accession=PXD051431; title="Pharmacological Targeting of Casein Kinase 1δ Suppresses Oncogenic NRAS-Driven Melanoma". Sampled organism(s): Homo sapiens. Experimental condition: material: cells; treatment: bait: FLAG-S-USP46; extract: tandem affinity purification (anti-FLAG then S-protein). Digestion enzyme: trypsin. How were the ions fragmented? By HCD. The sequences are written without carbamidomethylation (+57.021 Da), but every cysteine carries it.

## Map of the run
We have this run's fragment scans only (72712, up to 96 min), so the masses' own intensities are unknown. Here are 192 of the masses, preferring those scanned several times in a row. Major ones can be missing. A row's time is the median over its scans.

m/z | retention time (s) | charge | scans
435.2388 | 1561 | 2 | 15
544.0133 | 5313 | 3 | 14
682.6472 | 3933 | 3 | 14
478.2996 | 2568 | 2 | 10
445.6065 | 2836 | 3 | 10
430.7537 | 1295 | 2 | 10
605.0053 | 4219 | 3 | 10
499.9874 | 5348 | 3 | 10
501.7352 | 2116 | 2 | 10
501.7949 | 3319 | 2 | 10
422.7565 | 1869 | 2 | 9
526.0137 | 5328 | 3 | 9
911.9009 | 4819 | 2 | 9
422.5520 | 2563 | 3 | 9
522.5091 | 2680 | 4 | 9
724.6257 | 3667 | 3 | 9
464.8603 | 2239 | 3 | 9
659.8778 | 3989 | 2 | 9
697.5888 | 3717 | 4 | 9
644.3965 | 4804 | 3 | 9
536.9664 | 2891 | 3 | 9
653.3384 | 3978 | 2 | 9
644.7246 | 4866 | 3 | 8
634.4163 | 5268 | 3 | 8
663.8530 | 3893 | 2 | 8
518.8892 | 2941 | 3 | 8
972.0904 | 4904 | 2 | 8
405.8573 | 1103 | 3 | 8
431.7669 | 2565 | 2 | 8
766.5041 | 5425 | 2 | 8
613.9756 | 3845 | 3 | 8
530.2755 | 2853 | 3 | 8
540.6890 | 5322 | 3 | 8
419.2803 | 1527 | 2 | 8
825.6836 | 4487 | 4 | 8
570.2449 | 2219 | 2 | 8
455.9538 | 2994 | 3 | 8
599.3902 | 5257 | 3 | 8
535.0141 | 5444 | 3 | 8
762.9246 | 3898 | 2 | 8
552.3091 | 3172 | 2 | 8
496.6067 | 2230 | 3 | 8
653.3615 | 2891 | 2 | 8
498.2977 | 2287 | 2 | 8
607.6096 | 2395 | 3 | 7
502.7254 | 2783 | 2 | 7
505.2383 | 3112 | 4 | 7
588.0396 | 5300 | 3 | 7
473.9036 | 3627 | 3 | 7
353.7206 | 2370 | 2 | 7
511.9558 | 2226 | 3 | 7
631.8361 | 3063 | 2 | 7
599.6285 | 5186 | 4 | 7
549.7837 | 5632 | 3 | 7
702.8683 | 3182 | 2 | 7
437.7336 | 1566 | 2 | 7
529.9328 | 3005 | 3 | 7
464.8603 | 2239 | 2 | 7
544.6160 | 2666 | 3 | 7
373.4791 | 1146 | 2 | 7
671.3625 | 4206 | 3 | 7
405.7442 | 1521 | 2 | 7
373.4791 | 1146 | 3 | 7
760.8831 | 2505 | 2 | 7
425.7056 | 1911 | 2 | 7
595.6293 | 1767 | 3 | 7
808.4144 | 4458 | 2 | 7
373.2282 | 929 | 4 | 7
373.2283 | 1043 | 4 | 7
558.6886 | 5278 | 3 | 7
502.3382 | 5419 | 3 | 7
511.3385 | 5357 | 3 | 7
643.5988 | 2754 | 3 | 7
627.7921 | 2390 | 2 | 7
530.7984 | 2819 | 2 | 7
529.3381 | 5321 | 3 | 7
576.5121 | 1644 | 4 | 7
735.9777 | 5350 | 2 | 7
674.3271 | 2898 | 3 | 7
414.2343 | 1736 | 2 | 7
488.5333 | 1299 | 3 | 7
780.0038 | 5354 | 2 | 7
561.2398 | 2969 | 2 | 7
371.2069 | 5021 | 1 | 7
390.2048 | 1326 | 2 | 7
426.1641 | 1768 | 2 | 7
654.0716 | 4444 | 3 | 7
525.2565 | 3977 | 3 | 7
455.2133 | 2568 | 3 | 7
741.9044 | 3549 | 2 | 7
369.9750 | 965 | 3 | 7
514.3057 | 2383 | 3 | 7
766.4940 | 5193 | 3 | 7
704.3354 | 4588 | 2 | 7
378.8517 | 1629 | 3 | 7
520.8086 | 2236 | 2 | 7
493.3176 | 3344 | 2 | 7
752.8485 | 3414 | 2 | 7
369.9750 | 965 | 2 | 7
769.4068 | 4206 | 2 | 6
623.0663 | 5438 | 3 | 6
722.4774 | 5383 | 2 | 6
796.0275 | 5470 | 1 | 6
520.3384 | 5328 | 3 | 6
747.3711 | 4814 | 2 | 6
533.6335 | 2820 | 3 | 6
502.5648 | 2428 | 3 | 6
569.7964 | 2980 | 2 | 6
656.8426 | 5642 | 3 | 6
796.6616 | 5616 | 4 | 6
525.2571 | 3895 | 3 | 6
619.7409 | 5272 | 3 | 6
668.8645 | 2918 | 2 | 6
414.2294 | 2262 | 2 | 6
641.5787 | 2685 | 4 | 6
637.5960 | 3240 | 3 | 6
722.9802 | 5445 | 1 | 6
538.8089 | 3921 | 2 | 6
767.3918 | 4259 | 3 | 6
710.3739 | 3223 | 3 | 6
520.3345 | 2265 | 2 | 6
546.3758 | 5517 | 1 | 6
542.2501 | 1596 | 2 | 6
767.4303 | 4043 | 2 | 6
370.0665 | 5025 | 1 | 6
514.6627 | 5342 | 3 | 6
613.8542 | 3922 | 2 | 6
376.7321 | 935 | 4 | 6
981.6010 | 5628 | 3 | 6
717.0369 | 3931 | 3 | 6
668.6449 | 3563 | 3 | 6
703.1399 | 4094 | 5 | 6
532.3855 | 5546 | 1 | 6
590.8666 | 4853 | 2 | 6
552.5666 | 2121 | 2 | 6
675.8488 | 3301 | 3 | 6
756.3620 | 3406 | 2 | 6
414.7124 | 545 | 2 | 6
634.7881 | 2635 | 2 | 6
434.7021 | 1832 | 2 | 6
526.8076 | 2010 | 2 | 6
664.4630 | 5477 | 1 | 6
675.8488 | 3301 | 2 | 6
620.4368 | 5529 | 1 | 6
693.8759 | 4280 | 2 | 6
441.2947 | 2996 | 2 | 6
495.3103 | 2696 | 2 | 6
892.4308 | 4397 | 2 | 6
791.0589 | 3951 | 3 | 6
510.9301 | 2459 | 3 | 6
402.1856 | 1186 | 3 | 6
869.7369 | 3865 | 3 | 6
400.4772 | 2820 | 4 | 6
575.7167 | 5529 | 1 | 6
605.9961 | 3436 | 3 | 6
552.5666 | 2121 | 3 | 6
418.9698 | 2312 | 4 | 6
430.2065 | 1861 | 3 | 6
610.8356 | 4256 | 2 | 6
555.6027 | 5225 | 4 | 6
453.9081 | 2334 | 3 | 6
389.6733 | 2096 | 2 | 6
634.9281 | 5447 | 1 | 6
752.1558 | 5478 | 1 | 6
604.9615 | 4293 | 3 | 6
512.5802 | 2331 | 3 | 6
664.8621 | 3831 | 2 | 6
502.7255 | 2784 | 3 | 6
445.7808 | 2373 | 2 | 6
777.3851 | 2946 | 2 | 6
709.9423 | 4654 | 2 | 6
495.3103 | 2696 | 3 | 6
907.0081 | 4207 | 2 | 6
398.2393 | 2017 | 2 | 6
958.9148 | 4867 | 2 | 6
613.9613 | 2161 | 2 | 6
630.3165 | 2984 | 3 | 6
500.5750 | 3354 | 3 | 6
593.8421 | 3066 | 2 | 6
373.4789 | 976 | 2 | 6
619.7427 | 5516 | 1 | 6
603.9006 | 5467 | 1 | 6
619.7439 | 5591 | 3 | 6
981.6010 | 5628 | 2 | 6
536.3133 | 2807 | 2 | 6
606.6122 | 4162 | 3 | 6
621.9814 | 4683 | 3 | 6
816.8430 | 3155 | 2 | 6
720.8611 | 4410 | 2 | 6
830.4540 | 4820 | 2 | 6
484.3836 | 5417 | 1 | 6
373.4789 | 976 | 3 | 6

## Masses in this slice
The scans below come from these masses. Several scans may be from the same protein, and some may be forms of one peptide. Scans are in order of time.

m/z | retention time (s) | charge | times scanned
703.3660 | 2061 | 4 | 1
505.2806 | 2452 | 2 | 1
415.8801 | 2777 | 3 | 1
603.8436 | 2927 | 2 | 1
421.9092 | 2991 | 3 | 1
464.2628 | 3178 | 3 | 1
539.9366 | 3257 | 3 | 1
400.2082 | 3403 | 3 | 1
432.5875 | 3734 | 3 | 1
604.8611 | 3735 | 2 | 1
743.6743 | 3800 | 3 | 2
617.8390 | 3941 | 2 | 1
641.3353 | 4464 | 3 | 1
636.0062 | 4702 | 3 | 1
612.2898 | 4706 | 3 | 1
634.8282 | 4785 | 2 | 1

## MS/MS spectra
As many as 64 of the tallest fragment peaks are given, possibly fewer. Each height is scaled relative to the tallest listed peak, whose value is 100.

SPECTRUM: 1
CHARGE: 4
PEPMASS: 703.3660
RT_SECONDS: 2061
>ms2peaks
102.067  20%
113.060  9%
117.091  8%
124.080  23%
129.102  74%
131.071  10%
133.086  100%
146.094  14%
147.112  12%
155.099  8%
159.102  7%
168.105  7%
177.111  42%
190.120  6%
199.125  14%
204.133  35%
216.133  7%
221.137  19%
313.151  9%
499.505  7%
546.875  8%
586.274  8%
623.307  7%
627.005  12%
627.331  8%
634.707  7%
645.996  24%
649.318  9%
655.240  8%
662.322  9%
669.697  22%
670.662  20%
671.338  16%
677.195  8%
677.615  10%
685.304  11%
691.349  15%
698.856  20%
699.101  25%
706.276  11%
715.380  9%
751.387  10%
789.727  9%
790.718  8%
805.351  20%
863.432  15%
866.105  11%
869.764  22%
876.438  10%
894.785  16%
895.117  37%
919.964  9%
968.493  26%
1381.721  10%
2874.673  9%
Best candidate: KSDLDTSKPLSEKPITHKVEEEDGK (near certain)
Protein: Solute carrier family 12 member 2 (SLC12A2, P55011)
Interpreted peaks: y1+ at 147.112, y2+ at 204.133, y6+ at 706.276, y7+ at 805.351, y10++ at 586.274, y12+ at 1381.721, y12++ at 691.349, y15++ at 863.432, y16++ at 919.964, y17++ at 968.493, y17+++ at 645.996, y20+++ at 751.387, y21+++ at 789.727, y24+++ at 894.785, y24++++ at 671.338, b2+ at 216.133, b13++ at 715.380, b23+++ at 869.764, y1-H2O+ at 129.102, b3-H2O+ at 313.151, precursor-H2O++++ at 698.856, precursor-NH3++++ at 699.101, y24+++ iso1 at 895.117

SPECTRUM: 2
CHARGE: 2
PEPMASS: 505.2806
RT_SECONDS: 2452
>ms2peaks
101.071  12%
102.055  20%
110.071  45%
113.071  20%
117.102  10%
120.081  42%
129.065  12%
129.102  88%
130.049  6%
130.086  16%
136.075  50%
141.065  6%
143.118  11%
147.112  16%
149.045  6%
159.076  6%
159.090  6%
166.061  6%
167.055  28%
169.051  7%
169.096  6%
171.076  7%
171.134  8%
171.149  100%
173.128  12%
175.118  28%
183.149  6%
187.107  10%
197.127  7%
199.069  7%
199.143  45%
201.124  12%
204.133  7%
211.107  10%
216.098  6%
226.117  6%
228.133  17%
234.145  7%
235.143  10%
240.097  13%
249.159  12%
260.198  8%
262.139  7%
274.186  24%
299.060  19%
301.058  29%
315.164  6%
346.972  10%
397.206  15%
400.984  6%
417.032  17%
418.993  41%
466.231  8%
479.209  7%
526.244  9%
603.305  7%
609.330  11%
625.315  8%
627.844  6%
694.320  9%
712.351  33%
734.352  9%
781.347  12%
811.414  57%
Best candidate: VVVSVEYSK (near certain)
Protein: Solute carrier family 12 member 2 (SLC12A2, P55011)
Interpreted peaks: y1+ at 147.112, y2+ at 234.145, y3+ at 397.206, y4+ at 526.244, y5+ at 625.315, y6+ at 712.351, y7+ at 811.414, b2+ at 199.143, y1-H2O+ at 129.102, y1-NH3+ at 130.086, a2+ at 171.149, int. SVEY at 479.209, imm. E at 102.055, imm. Y at 136.075

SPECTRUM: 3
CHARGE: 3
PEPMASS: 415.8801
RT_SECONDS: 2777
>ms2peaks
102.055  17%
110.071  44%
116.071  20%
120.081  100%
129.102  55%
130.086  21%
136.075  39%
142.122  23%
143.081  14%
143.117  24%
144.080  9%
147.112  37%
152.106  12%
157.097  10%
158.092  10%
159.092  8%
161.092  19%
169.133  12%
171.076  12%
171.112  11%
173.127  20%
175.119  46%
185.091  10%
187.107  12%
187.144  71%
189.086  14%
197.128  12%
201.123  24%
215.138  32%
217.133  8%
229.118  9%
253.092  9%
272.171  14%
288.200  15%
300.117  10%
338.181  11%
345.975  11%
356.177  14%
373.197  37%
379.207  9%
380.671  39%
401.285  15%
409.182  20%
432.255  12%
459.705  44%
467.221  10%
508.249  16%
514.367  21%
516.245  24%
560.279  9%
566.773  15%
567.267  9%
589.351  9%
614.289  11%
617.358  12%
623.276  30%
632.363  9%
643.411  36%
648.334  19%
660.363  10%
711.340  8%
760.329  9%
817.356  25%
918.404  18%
Best candidate: LTLTGHDEFGR (near certain)
Protein: Integrin alpha-5 (ITGA5, P08648)
Interpreted peaks: y1+ at 175.119, y3+ at 379.207, y4+ at 508.249, y5+ at 623.276, y6+ at 760.329, y6++ at 380.671, y7+ at 817.356, y7++ at 409.182, y8+ at 918.404, y8++ at 459.705, y9++ at 516.245, y10++ at 566.773, b2+ at 215.138, y1-NH3+ at 158.092, b2-H2O+ at 197.128, a2+ at 187.144, int. HD at 253.092, imm. E at 102.055, imm. H at 110.071, imm. F at 120.081

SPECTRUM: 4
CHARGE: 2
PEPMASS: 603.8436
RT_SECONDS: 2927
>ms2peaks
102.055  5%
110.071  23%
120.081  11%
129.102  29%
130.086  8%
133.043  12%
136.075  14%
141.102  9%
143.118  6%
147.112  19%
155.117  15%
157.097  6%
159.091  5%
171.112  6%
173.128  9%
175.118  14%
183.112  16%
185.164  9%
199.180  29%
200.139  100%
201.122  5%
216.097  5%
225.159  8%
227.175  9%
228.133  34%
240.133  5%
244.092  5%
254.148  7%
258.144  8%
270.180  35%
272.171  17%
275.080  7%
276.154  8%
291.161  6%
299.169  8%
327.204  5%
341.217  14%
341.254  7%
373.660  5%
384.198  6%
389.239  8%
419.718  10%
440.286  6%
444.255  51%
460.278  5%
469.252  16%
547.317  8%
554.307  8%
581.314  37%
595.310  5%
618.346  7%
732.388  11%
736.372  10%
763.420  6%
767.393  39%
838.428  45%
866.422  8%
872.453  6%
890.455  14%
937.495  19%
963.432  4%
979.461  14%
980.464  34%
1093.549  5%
Best candidate: VGIVAWHPTAR (near certain)
Protein: Coronin-1C (CORO1C, Q9ULV4)
Interpreted peaks: y1+ at 175.118, y4+ at 444.255, y5+ at 581.314, y5++ at 291.161, y6+ at 767.393, y6++ at 384.198, y7+ at 838.428, y7++ at 419.718, y8+ at 937.495, y8++ at 469.252, y10++ at 554.307, b2+ at 157.097, b3+ at 270.180, b5+ at 440.286, b7+ at 763.420, a2+ at 129.102, int. GIVA at 341.217, imm. H at 110.071, imm. W at 159.091

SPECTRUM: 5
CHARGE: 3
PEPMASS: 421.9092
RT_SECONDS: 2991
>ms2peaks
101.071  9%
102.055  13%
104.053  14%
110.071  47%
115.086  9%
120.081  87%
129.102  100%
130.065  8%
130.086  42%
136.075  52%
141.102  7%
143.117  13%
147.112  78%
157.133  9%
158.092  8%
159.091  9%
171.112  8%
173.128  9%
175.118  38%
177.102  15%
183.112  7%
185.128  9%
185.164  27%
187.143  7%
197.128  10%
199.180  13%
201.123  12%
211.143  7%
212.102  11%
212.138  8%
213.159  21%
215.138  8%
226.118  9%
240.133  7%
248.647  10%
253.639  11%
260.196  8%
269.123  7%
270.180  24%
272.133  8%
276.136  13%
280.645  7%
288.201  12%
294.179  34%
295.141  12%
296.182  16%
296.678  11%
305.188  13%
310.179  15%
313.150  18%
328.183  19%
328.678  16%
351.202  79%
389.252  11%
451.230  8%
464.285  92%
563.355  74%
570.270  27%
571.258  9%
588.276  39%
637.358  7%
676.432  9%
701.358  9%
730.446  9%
Best candidate: M(+15.99)KPNTLVLGFK (near certain)
Protein: Solute carrier family 12 member 2 (SLC12A2, P55011)
Interpreted peaks: y1+ at 147.112, y2+ at 294.179, y3+ at 351.202, y4+ at 464.285, y5+ at 563.355, y6+ at 676.432, y7++ at 389.252, b2+ at 276.136, b5+ at 588.276, b6+ at 701.358, y1-H2O+ at 129.102, y1-NH3+ at 130.086, b2-CH4SO+ at 212.138, b5-H2O+ at 570.270, b5-NH3+ at 571.258, int. LG-CO at 143.117, int. LG at 171.112, int. LV-CO at 185.164, int. TL-CO at 187.143, int. TL-H2O at 197.128, int. PN at 212.102, int. LV at 213.159, int. TL at 215.138, int. VLG at 270.180, int. PNT-H2O at 295.141, int. PNT at 313.150, imm. M at 104.053, imm. F at 120.081

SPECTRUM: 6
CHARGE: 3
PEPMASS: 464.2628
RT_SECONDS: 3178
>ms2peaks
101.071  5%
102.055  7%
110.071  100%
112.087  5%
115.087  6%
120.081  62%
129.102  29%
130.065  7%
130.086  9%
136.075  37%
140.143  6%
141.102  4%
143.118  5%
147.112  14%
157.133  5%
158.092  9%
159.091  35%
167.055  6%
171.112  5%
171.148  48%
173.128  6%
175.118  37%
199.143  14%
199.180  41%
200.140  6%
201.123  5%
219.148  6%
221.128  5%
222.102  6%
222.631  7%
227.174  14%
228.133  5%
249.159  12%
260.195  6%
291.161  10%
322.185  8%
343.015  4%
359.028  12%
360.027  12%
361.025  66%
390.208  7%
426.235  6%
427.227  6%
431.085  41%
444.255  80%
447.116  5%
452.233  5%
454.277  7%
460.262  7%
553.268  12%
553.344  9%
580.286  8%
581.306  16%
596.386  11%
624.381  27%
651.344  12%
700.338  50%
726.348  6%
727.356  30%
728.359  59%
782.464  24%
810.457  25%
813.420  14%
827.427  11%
Best candidate: (+27.99)-RVGIVAWHPTAR (toss-up)
Protein: Coronin-1C (CORO1C, Q9ULV4), if the peptide is right
Interpreted peaks: y1+ at 175.118, y4+ at 444.255, y4++ at 222.631, y5++ at 291.161, b4+ at 454.277, b5+ at 553.344, b6+ at 624.381, b7+ at 810.457, y1-NH3+ at 158.092, y4-NH3+ at 427.227, a6+ at 596.386, a7+ at 782.464, imm. H at 110.071, imm. R-NH3 at 112.087, imm. W at 159.091

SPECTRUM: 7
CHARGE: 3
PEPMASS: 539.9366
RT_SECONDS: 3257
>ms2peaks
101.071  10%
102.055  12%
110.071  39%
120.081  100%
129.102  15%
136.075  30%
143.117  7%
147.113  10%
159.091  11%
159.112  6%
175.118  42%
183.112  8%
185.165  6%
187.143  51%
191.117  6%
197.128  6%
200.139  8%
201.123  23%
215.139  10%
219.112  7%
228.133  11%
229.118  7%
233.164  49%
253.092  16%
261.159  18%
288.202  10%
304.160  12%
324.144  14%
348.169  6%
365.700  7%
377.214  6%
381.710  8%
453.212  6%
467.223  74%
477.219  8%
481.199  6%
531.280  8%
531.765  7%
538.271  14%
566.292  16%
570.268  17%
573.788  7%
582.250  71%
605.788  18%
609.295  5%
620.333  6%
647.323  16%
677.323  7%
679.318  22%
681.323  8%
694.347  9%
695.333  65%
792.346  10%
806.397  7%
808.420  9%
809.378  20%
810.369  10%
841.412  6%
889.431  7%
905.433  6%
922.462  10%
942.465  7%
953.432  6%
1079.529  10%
Best candidate: FLFASVM(+15.99)ADKDTTR (near certain)
Protein: Sortilin (SORT1, Q99523)
Interpreted peaks: y1+ at 175.118, y3+ at 377.214, y5+ at 620.333, y7+ at 806.397, y8+ at 953.432, y8++ at 477.219, y10++ at 570.268, y11++ at 605.788, y12++ at 679.318, b2+ at 261.159, b5+ at 566.292, y8-CH4SO+ at 889.431, y10-CH4SO++ at 538.271, y11-CH4SO++ at 573.788, y12-CH4SO++ at 647.323, a2+ at 233.164, imm. F at 120.081
Another precursor seems to contribute: LTHDVELNLDYER (3+), giving b2+ at 215.139, y2+ at 304.160, b4+ at 467.223, y4+ at 582.250, b6+ at 695.333, b7+ at 808.420, y6+ at 809.378, b8+ at 922.462

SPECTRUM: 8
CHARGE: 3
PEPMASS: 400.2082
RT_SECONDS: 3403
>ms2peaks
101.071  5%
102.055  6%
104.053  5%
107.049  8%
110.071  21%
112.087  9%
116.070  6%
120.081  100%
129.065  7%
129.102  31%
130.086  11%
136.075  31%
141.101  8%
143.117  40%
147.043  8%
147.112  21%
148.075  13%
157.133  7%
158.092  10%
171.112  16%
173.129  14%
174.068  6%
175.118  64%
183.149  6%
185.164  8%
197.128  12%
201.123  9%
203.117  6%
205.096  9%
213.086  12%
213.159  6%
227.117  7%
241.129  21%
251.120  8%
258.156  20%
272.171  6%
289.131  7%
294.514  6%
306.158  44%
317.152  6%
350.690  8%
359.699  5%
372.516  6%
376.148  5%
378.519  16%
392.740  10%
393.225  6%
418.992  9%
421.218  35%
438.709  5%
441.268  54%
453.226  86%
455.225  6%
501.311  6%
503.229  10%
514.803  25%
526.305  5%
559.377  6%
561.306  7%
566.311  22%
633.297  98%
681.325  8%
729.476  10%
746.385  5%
Best candidate: TRYPDIFMR (near certain)
Protein: Homeobox protein OTX1 (OTX1, P32242) (or a close relative)
Interpreted peaks: y1+ at 175.118, y2+ at 306.158, y3+ at 453.226, y3++ at 227.117, y4+ at 566.311, b2+ at 258.156, b3+ at 421.218, b5+ at 633.297, b5++ at 317.152, b6+ at 746.385, y1-NH3+ at 158.092, y2-NH3+ at 289.131, b2-NH3+ at 241.129, a3+ at 393.225, int. PD at 213.086, int. YPD at 376.148, imm. M at 104.053, imm. R-NH3 at 112.087, imm. F at 120.081, imm. Y at 136.075

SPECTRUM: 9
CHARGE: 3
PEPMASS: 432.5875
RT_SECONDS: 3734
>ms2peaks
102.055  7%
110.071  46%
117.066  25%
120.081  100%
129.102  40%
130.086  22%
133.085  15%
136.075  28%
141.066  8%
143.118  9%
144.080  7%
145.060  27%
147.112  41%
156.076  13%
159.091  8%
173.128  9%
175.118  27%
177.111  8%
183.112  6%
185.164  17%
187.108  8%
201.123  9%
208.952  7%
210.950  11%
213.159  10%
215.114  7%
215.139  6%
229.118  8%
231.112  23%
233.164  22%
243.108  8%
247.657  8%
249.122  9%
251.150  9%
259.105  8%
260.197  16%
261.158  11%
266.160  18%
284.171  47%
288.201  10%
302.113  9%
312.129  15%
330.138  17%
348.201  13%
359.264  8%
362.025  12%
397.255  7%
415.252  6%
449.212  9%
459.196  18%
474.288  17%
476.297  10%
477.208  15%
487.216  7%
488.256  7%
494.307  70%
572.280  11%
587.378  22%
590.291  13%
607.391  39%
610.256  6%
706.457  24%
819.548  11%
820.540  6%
Best candidate: SGGGAFLVLPLHK (near certain)
Protein: Coronin-1C (CORO1C, Q9ULV4)
Interpreted peaks: y1+ at 147.112, y2+ at 284.171, y3+ at 397.255, y4+ at 494.307, y4++ at 247.657, y5+ at 607.391, y6+ at 706.457, y7+ at 819.548, b2+ at 145.060, b4+ at 259.105, b5+ at 330.138, b6+ at 477.208, b7+ at 590.291, y1-H2O+ at 129.102, y1-NH3+ at 130.086, y2-H2O+ at 266.160, y4-H2O+ at 476.297, b5-H2O+ at 312.129, b6-H2O+ at 459.196, b7-H2O+ at 572.280, a2+ at 117.066, a6+ at 449.212, int. LV-CO at 185.164, int. LV at 213.159, int. FL-CO at 233.164, int. GGGA at 243.108, int. LH at 251.150, int. FL at 261.158, int. PLH at 348.201, imm. H at 110.071, imm. F at 120.081

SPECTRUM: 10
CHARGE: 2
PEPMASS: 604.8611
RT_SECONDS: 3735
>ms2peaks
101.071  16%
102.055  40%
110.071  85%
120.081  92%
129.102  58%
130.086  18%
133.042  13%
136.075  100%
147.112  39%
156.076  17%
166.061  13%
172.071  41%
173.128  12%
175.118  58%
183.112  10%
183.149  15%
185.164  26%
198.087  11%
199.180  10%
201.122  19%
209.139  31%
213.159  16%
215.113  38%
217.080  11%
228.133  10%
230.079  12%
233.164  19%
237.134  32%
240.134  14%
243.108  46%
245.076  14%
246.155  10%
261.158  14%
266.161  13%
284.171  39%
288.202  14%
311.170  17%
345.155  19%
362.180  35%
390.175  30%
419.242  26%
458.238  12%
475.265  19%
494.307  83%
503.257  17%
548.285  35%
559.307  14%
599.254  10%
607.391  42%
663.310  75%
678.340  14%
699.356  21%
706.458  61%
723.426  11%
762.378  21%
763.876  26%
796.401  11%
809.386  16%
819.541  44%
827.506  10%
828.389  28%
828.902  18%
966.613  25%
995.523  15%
Against scan 9, the neutral mass is about 87.03 Da lighter. Recurring here: that scan's y1+, y2+, y4+, y5+, y6+ and y7+. Shifted by that mass: scan 9's b4+ to 172.071 (b3+ here), b5+ to 243.108 (b4+ here), b6+ to 390.175 (b5+ here), b7+ to 503.257 (b6+ here).
Best candidate: GGGAFLVLPLHK (near certain)
Protein: Coronin-1C (CORO1C, Q9ULV4)
Interpreted peaks: y1+ at 147.112, y2+ at 284.171, y4+ at 494.307, y5+ at 607.391, y6+ at 706.458, y7+ at 819.541, y8+ at 966.613, b3+ at 172.071, b4+ at 243.108, b5+ at 390.175, b6+ at 503.257, y1-H2O+ at 129.102, y1-NH3+ at 130.086, y2-H2O+ at 266.161, a4+ at 215.113, a5+ at 362.180, a6+ at 475.265, imm. H at 110.071, imm. F at 120.081

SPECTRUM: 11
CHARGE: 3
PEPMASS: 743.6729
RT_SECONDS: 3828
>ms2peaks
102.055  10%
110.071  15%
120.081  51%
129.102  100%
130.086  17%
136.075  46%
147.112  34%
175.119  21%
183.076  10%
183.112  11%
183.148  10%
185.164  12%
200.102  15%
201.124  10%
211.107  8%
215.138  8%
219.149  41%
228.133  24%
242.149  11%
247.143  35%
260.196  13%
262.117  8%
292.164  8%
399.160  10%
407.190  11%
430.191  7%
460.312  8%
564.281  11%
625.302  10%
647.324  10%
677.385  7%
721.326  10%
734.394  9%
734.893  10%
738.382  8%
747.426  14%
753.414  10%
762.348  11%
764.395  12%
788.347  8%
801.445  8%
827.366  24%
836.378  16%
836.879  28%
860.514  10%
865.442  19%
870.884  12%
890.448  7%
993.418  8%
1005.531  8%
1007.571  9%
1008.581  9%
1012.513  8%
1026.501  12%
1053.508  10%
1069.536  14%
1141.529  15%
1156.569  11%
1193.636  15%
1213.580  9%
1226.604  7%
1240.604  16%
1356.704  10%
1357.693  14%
Best candidate: LNFNSPDCLDYKDQASWR (near certain)
Protein: Homeobox protein OTX1 (OTX1, P32242)
Interpreted peaks: y1+ at 175.119, y5+ at 647.324, y6+ at 762.348, y7+ at 890.448, y8+ at 1053.508, y11++ at 721.326, y13++ at 827.366, y14++ at 870.884, b2+ at 228.133, b7+ at 788.347, b2-NH3+ at 211.107, imm. F at 120.081, imm. Y at 136.075
Another precursor seems to contribute: KYDAFLASESLIK (2+), giving y1+ at 147.112, y2+ at 260.196, b2+ at 292.164, b3+ at 407.190, y4+ at 460.312, b6+ at 738.382, y7+ at 747.426, y9+ at 1007.571, y11+ at 1193.636, y12+ at 1356.704

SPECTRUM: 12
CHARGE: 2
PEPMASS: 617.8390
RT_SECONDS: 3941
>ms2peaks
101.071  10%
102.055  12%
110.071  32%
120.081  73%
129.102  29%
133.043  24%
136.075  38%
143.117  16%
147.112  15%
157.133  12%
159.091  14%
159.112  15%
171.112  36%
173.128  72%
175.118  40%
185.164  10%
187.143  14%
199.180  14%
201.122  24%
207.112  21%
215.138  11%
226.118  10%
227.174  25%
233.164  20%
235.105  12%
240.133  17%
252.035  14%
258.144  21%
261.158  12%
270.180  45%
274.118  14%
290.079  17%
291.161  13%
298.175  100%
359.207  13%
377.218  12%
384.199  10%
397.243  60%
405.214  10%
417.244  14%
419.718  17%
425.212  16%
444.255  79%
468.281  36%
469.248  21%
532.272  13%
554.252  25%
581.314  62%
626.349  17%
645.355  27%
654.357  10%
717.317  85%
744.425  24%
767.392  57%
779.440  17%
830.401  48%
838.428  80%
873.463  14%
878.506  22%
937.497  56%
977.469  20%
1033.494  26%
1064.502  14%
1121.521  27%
Relative to scan 4, this peptide measures about 27.99 Da heavier. Shared peaks include that scan's y5+, y5++, y6+, y6++, y7+, y7++, y8+ and y8++. Shifted by that mass: that scan's b3+ to 298.175, b5+ to 468.281.
Best candidate: (+27.99)-VGIVAWHPTAR (very likely)
Protein: Coronin-1C (CORO1C, Q9ULV4)
Interpreted peaks: y1+ at 175.118, y4+ at 444.255, y5+ at 581.314, y5++ at 291.161, y6+ at 767.392, y6++ at 384.199, y7+ at 838.428, y7++ at 419.718, y8+ at 937.497, y8++ at 469.248, b3+ at 298.175, b4+ at 397.243, b5+ at 468.281, b6+ at 654.357, a3+ at 270.180, int. GI-CO at 143.117, int. GI at 171.112, imm. H at 110.071, imm. W at 159.091

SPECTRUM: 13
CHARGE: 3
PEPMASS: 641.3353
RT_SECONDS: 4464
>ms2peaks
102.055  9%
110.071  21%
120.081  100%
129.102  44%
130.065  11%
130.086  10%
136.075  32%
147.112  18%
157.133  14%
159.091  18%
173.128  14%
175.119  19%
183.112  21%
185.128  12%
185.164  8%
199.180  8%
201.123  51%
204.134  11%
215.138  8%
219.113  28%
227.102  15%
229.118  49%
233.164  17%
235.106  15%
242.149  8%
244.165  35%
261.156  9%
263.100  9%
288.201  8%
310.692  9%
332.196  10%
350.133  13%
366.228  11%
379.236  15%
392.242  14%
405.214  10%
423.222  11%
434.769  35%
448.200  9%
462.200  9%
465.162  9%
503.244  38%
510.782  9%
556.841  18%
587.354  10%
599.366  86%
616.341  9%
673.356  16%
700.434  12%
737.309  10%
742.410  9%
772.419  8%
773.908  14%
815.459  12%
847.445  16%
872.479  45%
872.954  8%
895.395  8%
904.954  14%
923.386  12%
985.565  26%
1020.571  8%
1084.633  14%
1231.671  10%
Best candidate: IDFSDIM(+15.99)VLGDINTKPK (near certain)
Protein: Solute carrier family 12 member 2 (SLC12A2, P55011)
Interpreted peaks: y1+ at 147.112, y2+ at 244.165, y5+ at 587.354, y6+ at 700.434, y7+ at 815.459, y8+ at 872.479, y9+ at 985.565, y10+ at 1084.633, y11+ at 1231.671, y11++ at 616.341, y14++ at 773.908, y15++ at 847.445, y16++ at 904.954, b2+ at 229.118, y1-H2O+ at 129.102, y1-NH3+ at 130.086, y16-CH4SO++ at 872.954, a2+ at 201.123, int. DFS at 350.133, int. DFSD at 465.162, imm. F at 120.081

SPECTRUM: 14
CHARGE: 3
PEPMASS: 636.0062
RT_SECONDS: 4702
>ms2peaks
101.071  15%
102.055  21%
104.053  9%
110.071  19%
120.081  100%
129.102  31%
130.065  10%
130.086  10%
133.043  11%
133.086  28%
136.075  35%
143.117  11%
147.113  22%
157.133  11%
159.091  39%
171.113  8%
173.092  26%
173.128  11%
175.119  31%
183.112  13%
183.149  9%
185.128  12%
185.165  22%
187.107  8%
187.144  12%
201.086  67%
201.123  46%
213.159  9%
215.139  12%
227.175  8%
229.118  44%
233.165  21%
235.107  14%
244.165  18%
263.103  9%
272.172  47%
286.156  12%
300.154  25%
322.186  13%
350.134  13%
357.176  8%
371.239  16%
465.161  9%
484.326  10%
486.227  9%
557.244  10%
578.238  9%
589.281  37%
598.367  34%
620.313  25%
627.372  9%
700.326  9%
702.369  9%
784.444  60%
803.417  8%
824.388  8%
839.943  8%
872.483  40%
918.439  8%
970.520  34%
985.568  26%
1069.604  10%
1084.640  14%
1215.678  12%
Compared with scan 13, this peptide measures about 15.99 Da lighter. Recurring here: scan 13's b2+, y1+, y2+, y8+, y9+ and y10+. Moved by the same mass: that scan's y11+ to 1215.678.
Best candidate: IDFSDIMVLGDINTKPK (near certain)
Protein: Solute carrier family 12 member 2 (SLC12A2, P55011)
Interpreted peaks: y1+ at 147.113, y2+ at 244.165, y8+ at 872.483, y9+ at 985.568, y10+ at 1084.640, y11+ at 1215.678, b2+ at 229.118, y1-H2O+ at 129.102, y1-NH3+ at 130.086, a2+ at 201.123, int. DFS at 350.134, int. DFSD at 465.161, imm. M at 104.053, imm. F at 120.081

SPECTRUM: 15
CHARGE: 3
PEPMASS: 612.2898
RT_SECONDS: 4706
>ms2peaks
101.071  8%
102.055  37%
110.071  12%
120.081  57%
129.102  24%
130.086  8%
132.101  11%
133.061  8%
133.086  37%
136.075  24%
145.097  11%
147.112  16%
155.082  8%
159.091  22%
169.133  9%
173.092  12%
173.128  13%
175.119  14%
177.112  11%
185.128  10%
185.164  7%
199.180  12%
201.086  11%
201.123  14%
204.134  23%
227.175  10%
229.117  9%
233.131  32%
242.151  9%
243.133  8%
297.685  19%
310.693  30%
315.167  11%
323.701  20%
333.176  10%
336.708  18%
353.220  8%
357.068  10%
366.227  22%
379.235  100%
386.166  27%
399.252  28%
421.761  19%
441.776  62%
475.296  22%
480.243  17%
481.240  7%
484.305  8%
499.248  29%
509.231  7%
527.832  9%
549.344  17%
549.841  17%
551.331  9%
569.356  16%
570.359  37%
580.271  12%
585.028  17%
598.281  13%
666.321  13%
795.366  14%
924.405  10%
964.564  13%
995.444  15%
Best candidate: TAGPEAALEAEEWFEGK (near certain)
Protein: Coronin-1C (CORO1C, Q9ULV4)
Interpreted peaks: y1+ at 147.112, y2+ at 204.134, y3+ at 333.176, y4+ at 480.243, y5+ at 666.321, y6+ at 795.366, y7+ at 924.405, y8+ at 995.444, b2+ at 173.092, b7+ at 598.281, y1-H2O+ at 129.102, y1-NH3+ at 130.086, y3-H2O+ at 315.167, b2-H2O+ at 155.082, b6-H2O+ at 509.231, b7-H2O+ at 580.271, a2+ at 145.097, imm. E at 102.055, imm. F at 120.081, imm. W at 159.091

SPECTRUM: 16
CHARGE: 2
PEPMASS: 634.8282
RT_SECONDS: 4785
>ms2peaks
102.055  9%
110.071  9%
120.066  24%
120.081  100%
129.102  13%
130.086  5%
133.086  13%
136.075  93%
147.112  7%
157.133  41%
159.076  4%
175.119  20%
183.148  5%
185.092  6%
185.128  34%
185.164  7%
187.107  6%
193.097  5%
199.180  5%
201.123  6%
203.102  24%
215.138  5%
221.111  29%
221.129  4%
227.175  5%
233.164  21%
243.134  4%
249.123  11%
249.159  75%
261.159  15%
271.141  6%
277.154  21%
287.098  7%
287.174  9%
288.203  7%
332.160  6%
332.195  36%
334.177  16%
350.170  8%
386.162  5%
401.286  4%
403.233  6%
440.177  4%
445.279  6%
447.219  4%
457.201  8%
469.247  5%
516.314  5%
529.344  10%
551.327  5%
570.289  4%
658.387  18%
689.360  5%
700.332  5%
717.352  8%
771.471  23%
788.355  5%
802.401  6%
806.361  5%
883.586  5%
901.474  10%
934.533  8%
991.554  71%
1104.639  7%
Best candidate: AIFLADGNVFTT (near certain)
Protein: Coronin-1C (CORO1C, Q9ULV4)
Interpreted peaks: y1+ at 120.066, y2+ at 221.111, b2+ at 185.128, b3+ at 332.195, b4+ at 445.279, b5+ at 516.314, b8+ at 802.401, b9+ at 901.474, y1-H2O+ at 102.055, y2-H2O+ at 203.102, y3-H2O+ at 350.170, y8-H2O+ at 806.361, a2+ at 157.133, int. GNV at 271.141, int. DGN at 287.098, int. DGNV at 386.162, int. FLAD at 447.219, imm. F at 120.081

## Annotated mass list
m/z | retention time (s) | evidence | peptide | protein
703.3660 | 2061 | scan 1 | KSDLDTSKPLSEKPITHKVEEEDGK | SLC12A2
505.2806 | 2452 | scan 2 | VVVSVEYSK | SLC12A2
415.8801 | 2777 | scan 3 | LTLTGHDEFGR | ITGA5
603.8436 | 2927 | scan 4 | VGIVAWHPTAR | CORO1C
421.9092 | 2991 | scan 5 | M(+15.99)KPNTLVLGFK | SLC12A2
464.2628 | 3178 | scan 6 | (+27.99)-RVGIVAWHPTAR (only a guess) | CORO1C, if the peptide is right
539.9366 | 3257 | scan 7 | FLFASVM(+15.99)ADKDTTR | SORT1
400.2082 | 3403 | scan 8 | TRYPDIFMR | OTX1 (or a close relative)
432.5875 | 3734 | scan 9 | SGGGAFLVLPLHK | CORO1C
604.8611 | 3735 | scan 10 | GGGAFLVLPLHK | CORO1C
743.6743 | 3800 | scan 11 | LNFNSPDCLDYKDQASWR | OTX1
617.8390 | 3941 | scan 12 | (+27.99)-VGIVAWHPTAR | CORO1C
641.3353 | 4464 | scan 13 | IDFSDIM(+15.99)VLGDINTKPK | SLC12A2
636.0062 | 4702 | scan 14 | IDFSDIMVLGDINTKPK | SLC12A2
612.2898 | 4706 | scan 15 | TAGPEAALEAEEWFEGK | CORO1C
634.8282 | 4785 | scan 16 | AIFLADGNVFTT | CORO1C

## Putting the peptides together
- Scans 1, 2, 5, 13 and 14: 4 peptides of Solute carrier family 12 member 2 (SLC12A2, P55011). These scans cover residues 879-889, 950-983 and 1081-1097 of its 1212 residues.
- Scans 4, 9, 10, 12, 15 and 16: 5 peptides of Coronin-1C (CORO1C, Q9ULV4). These scans cover residues 53-65, 133-143, 224-235 and 365-381 of its 474 residues. Scan 6 may belong here too.
- Scans 8 and 11: 2 peptides of Homeobox protein OTX1 (OTX1, P32242). These scans cover residues 60-68 and 333-350 of its 354 residues. 1 of the peptides could also come from a close relative.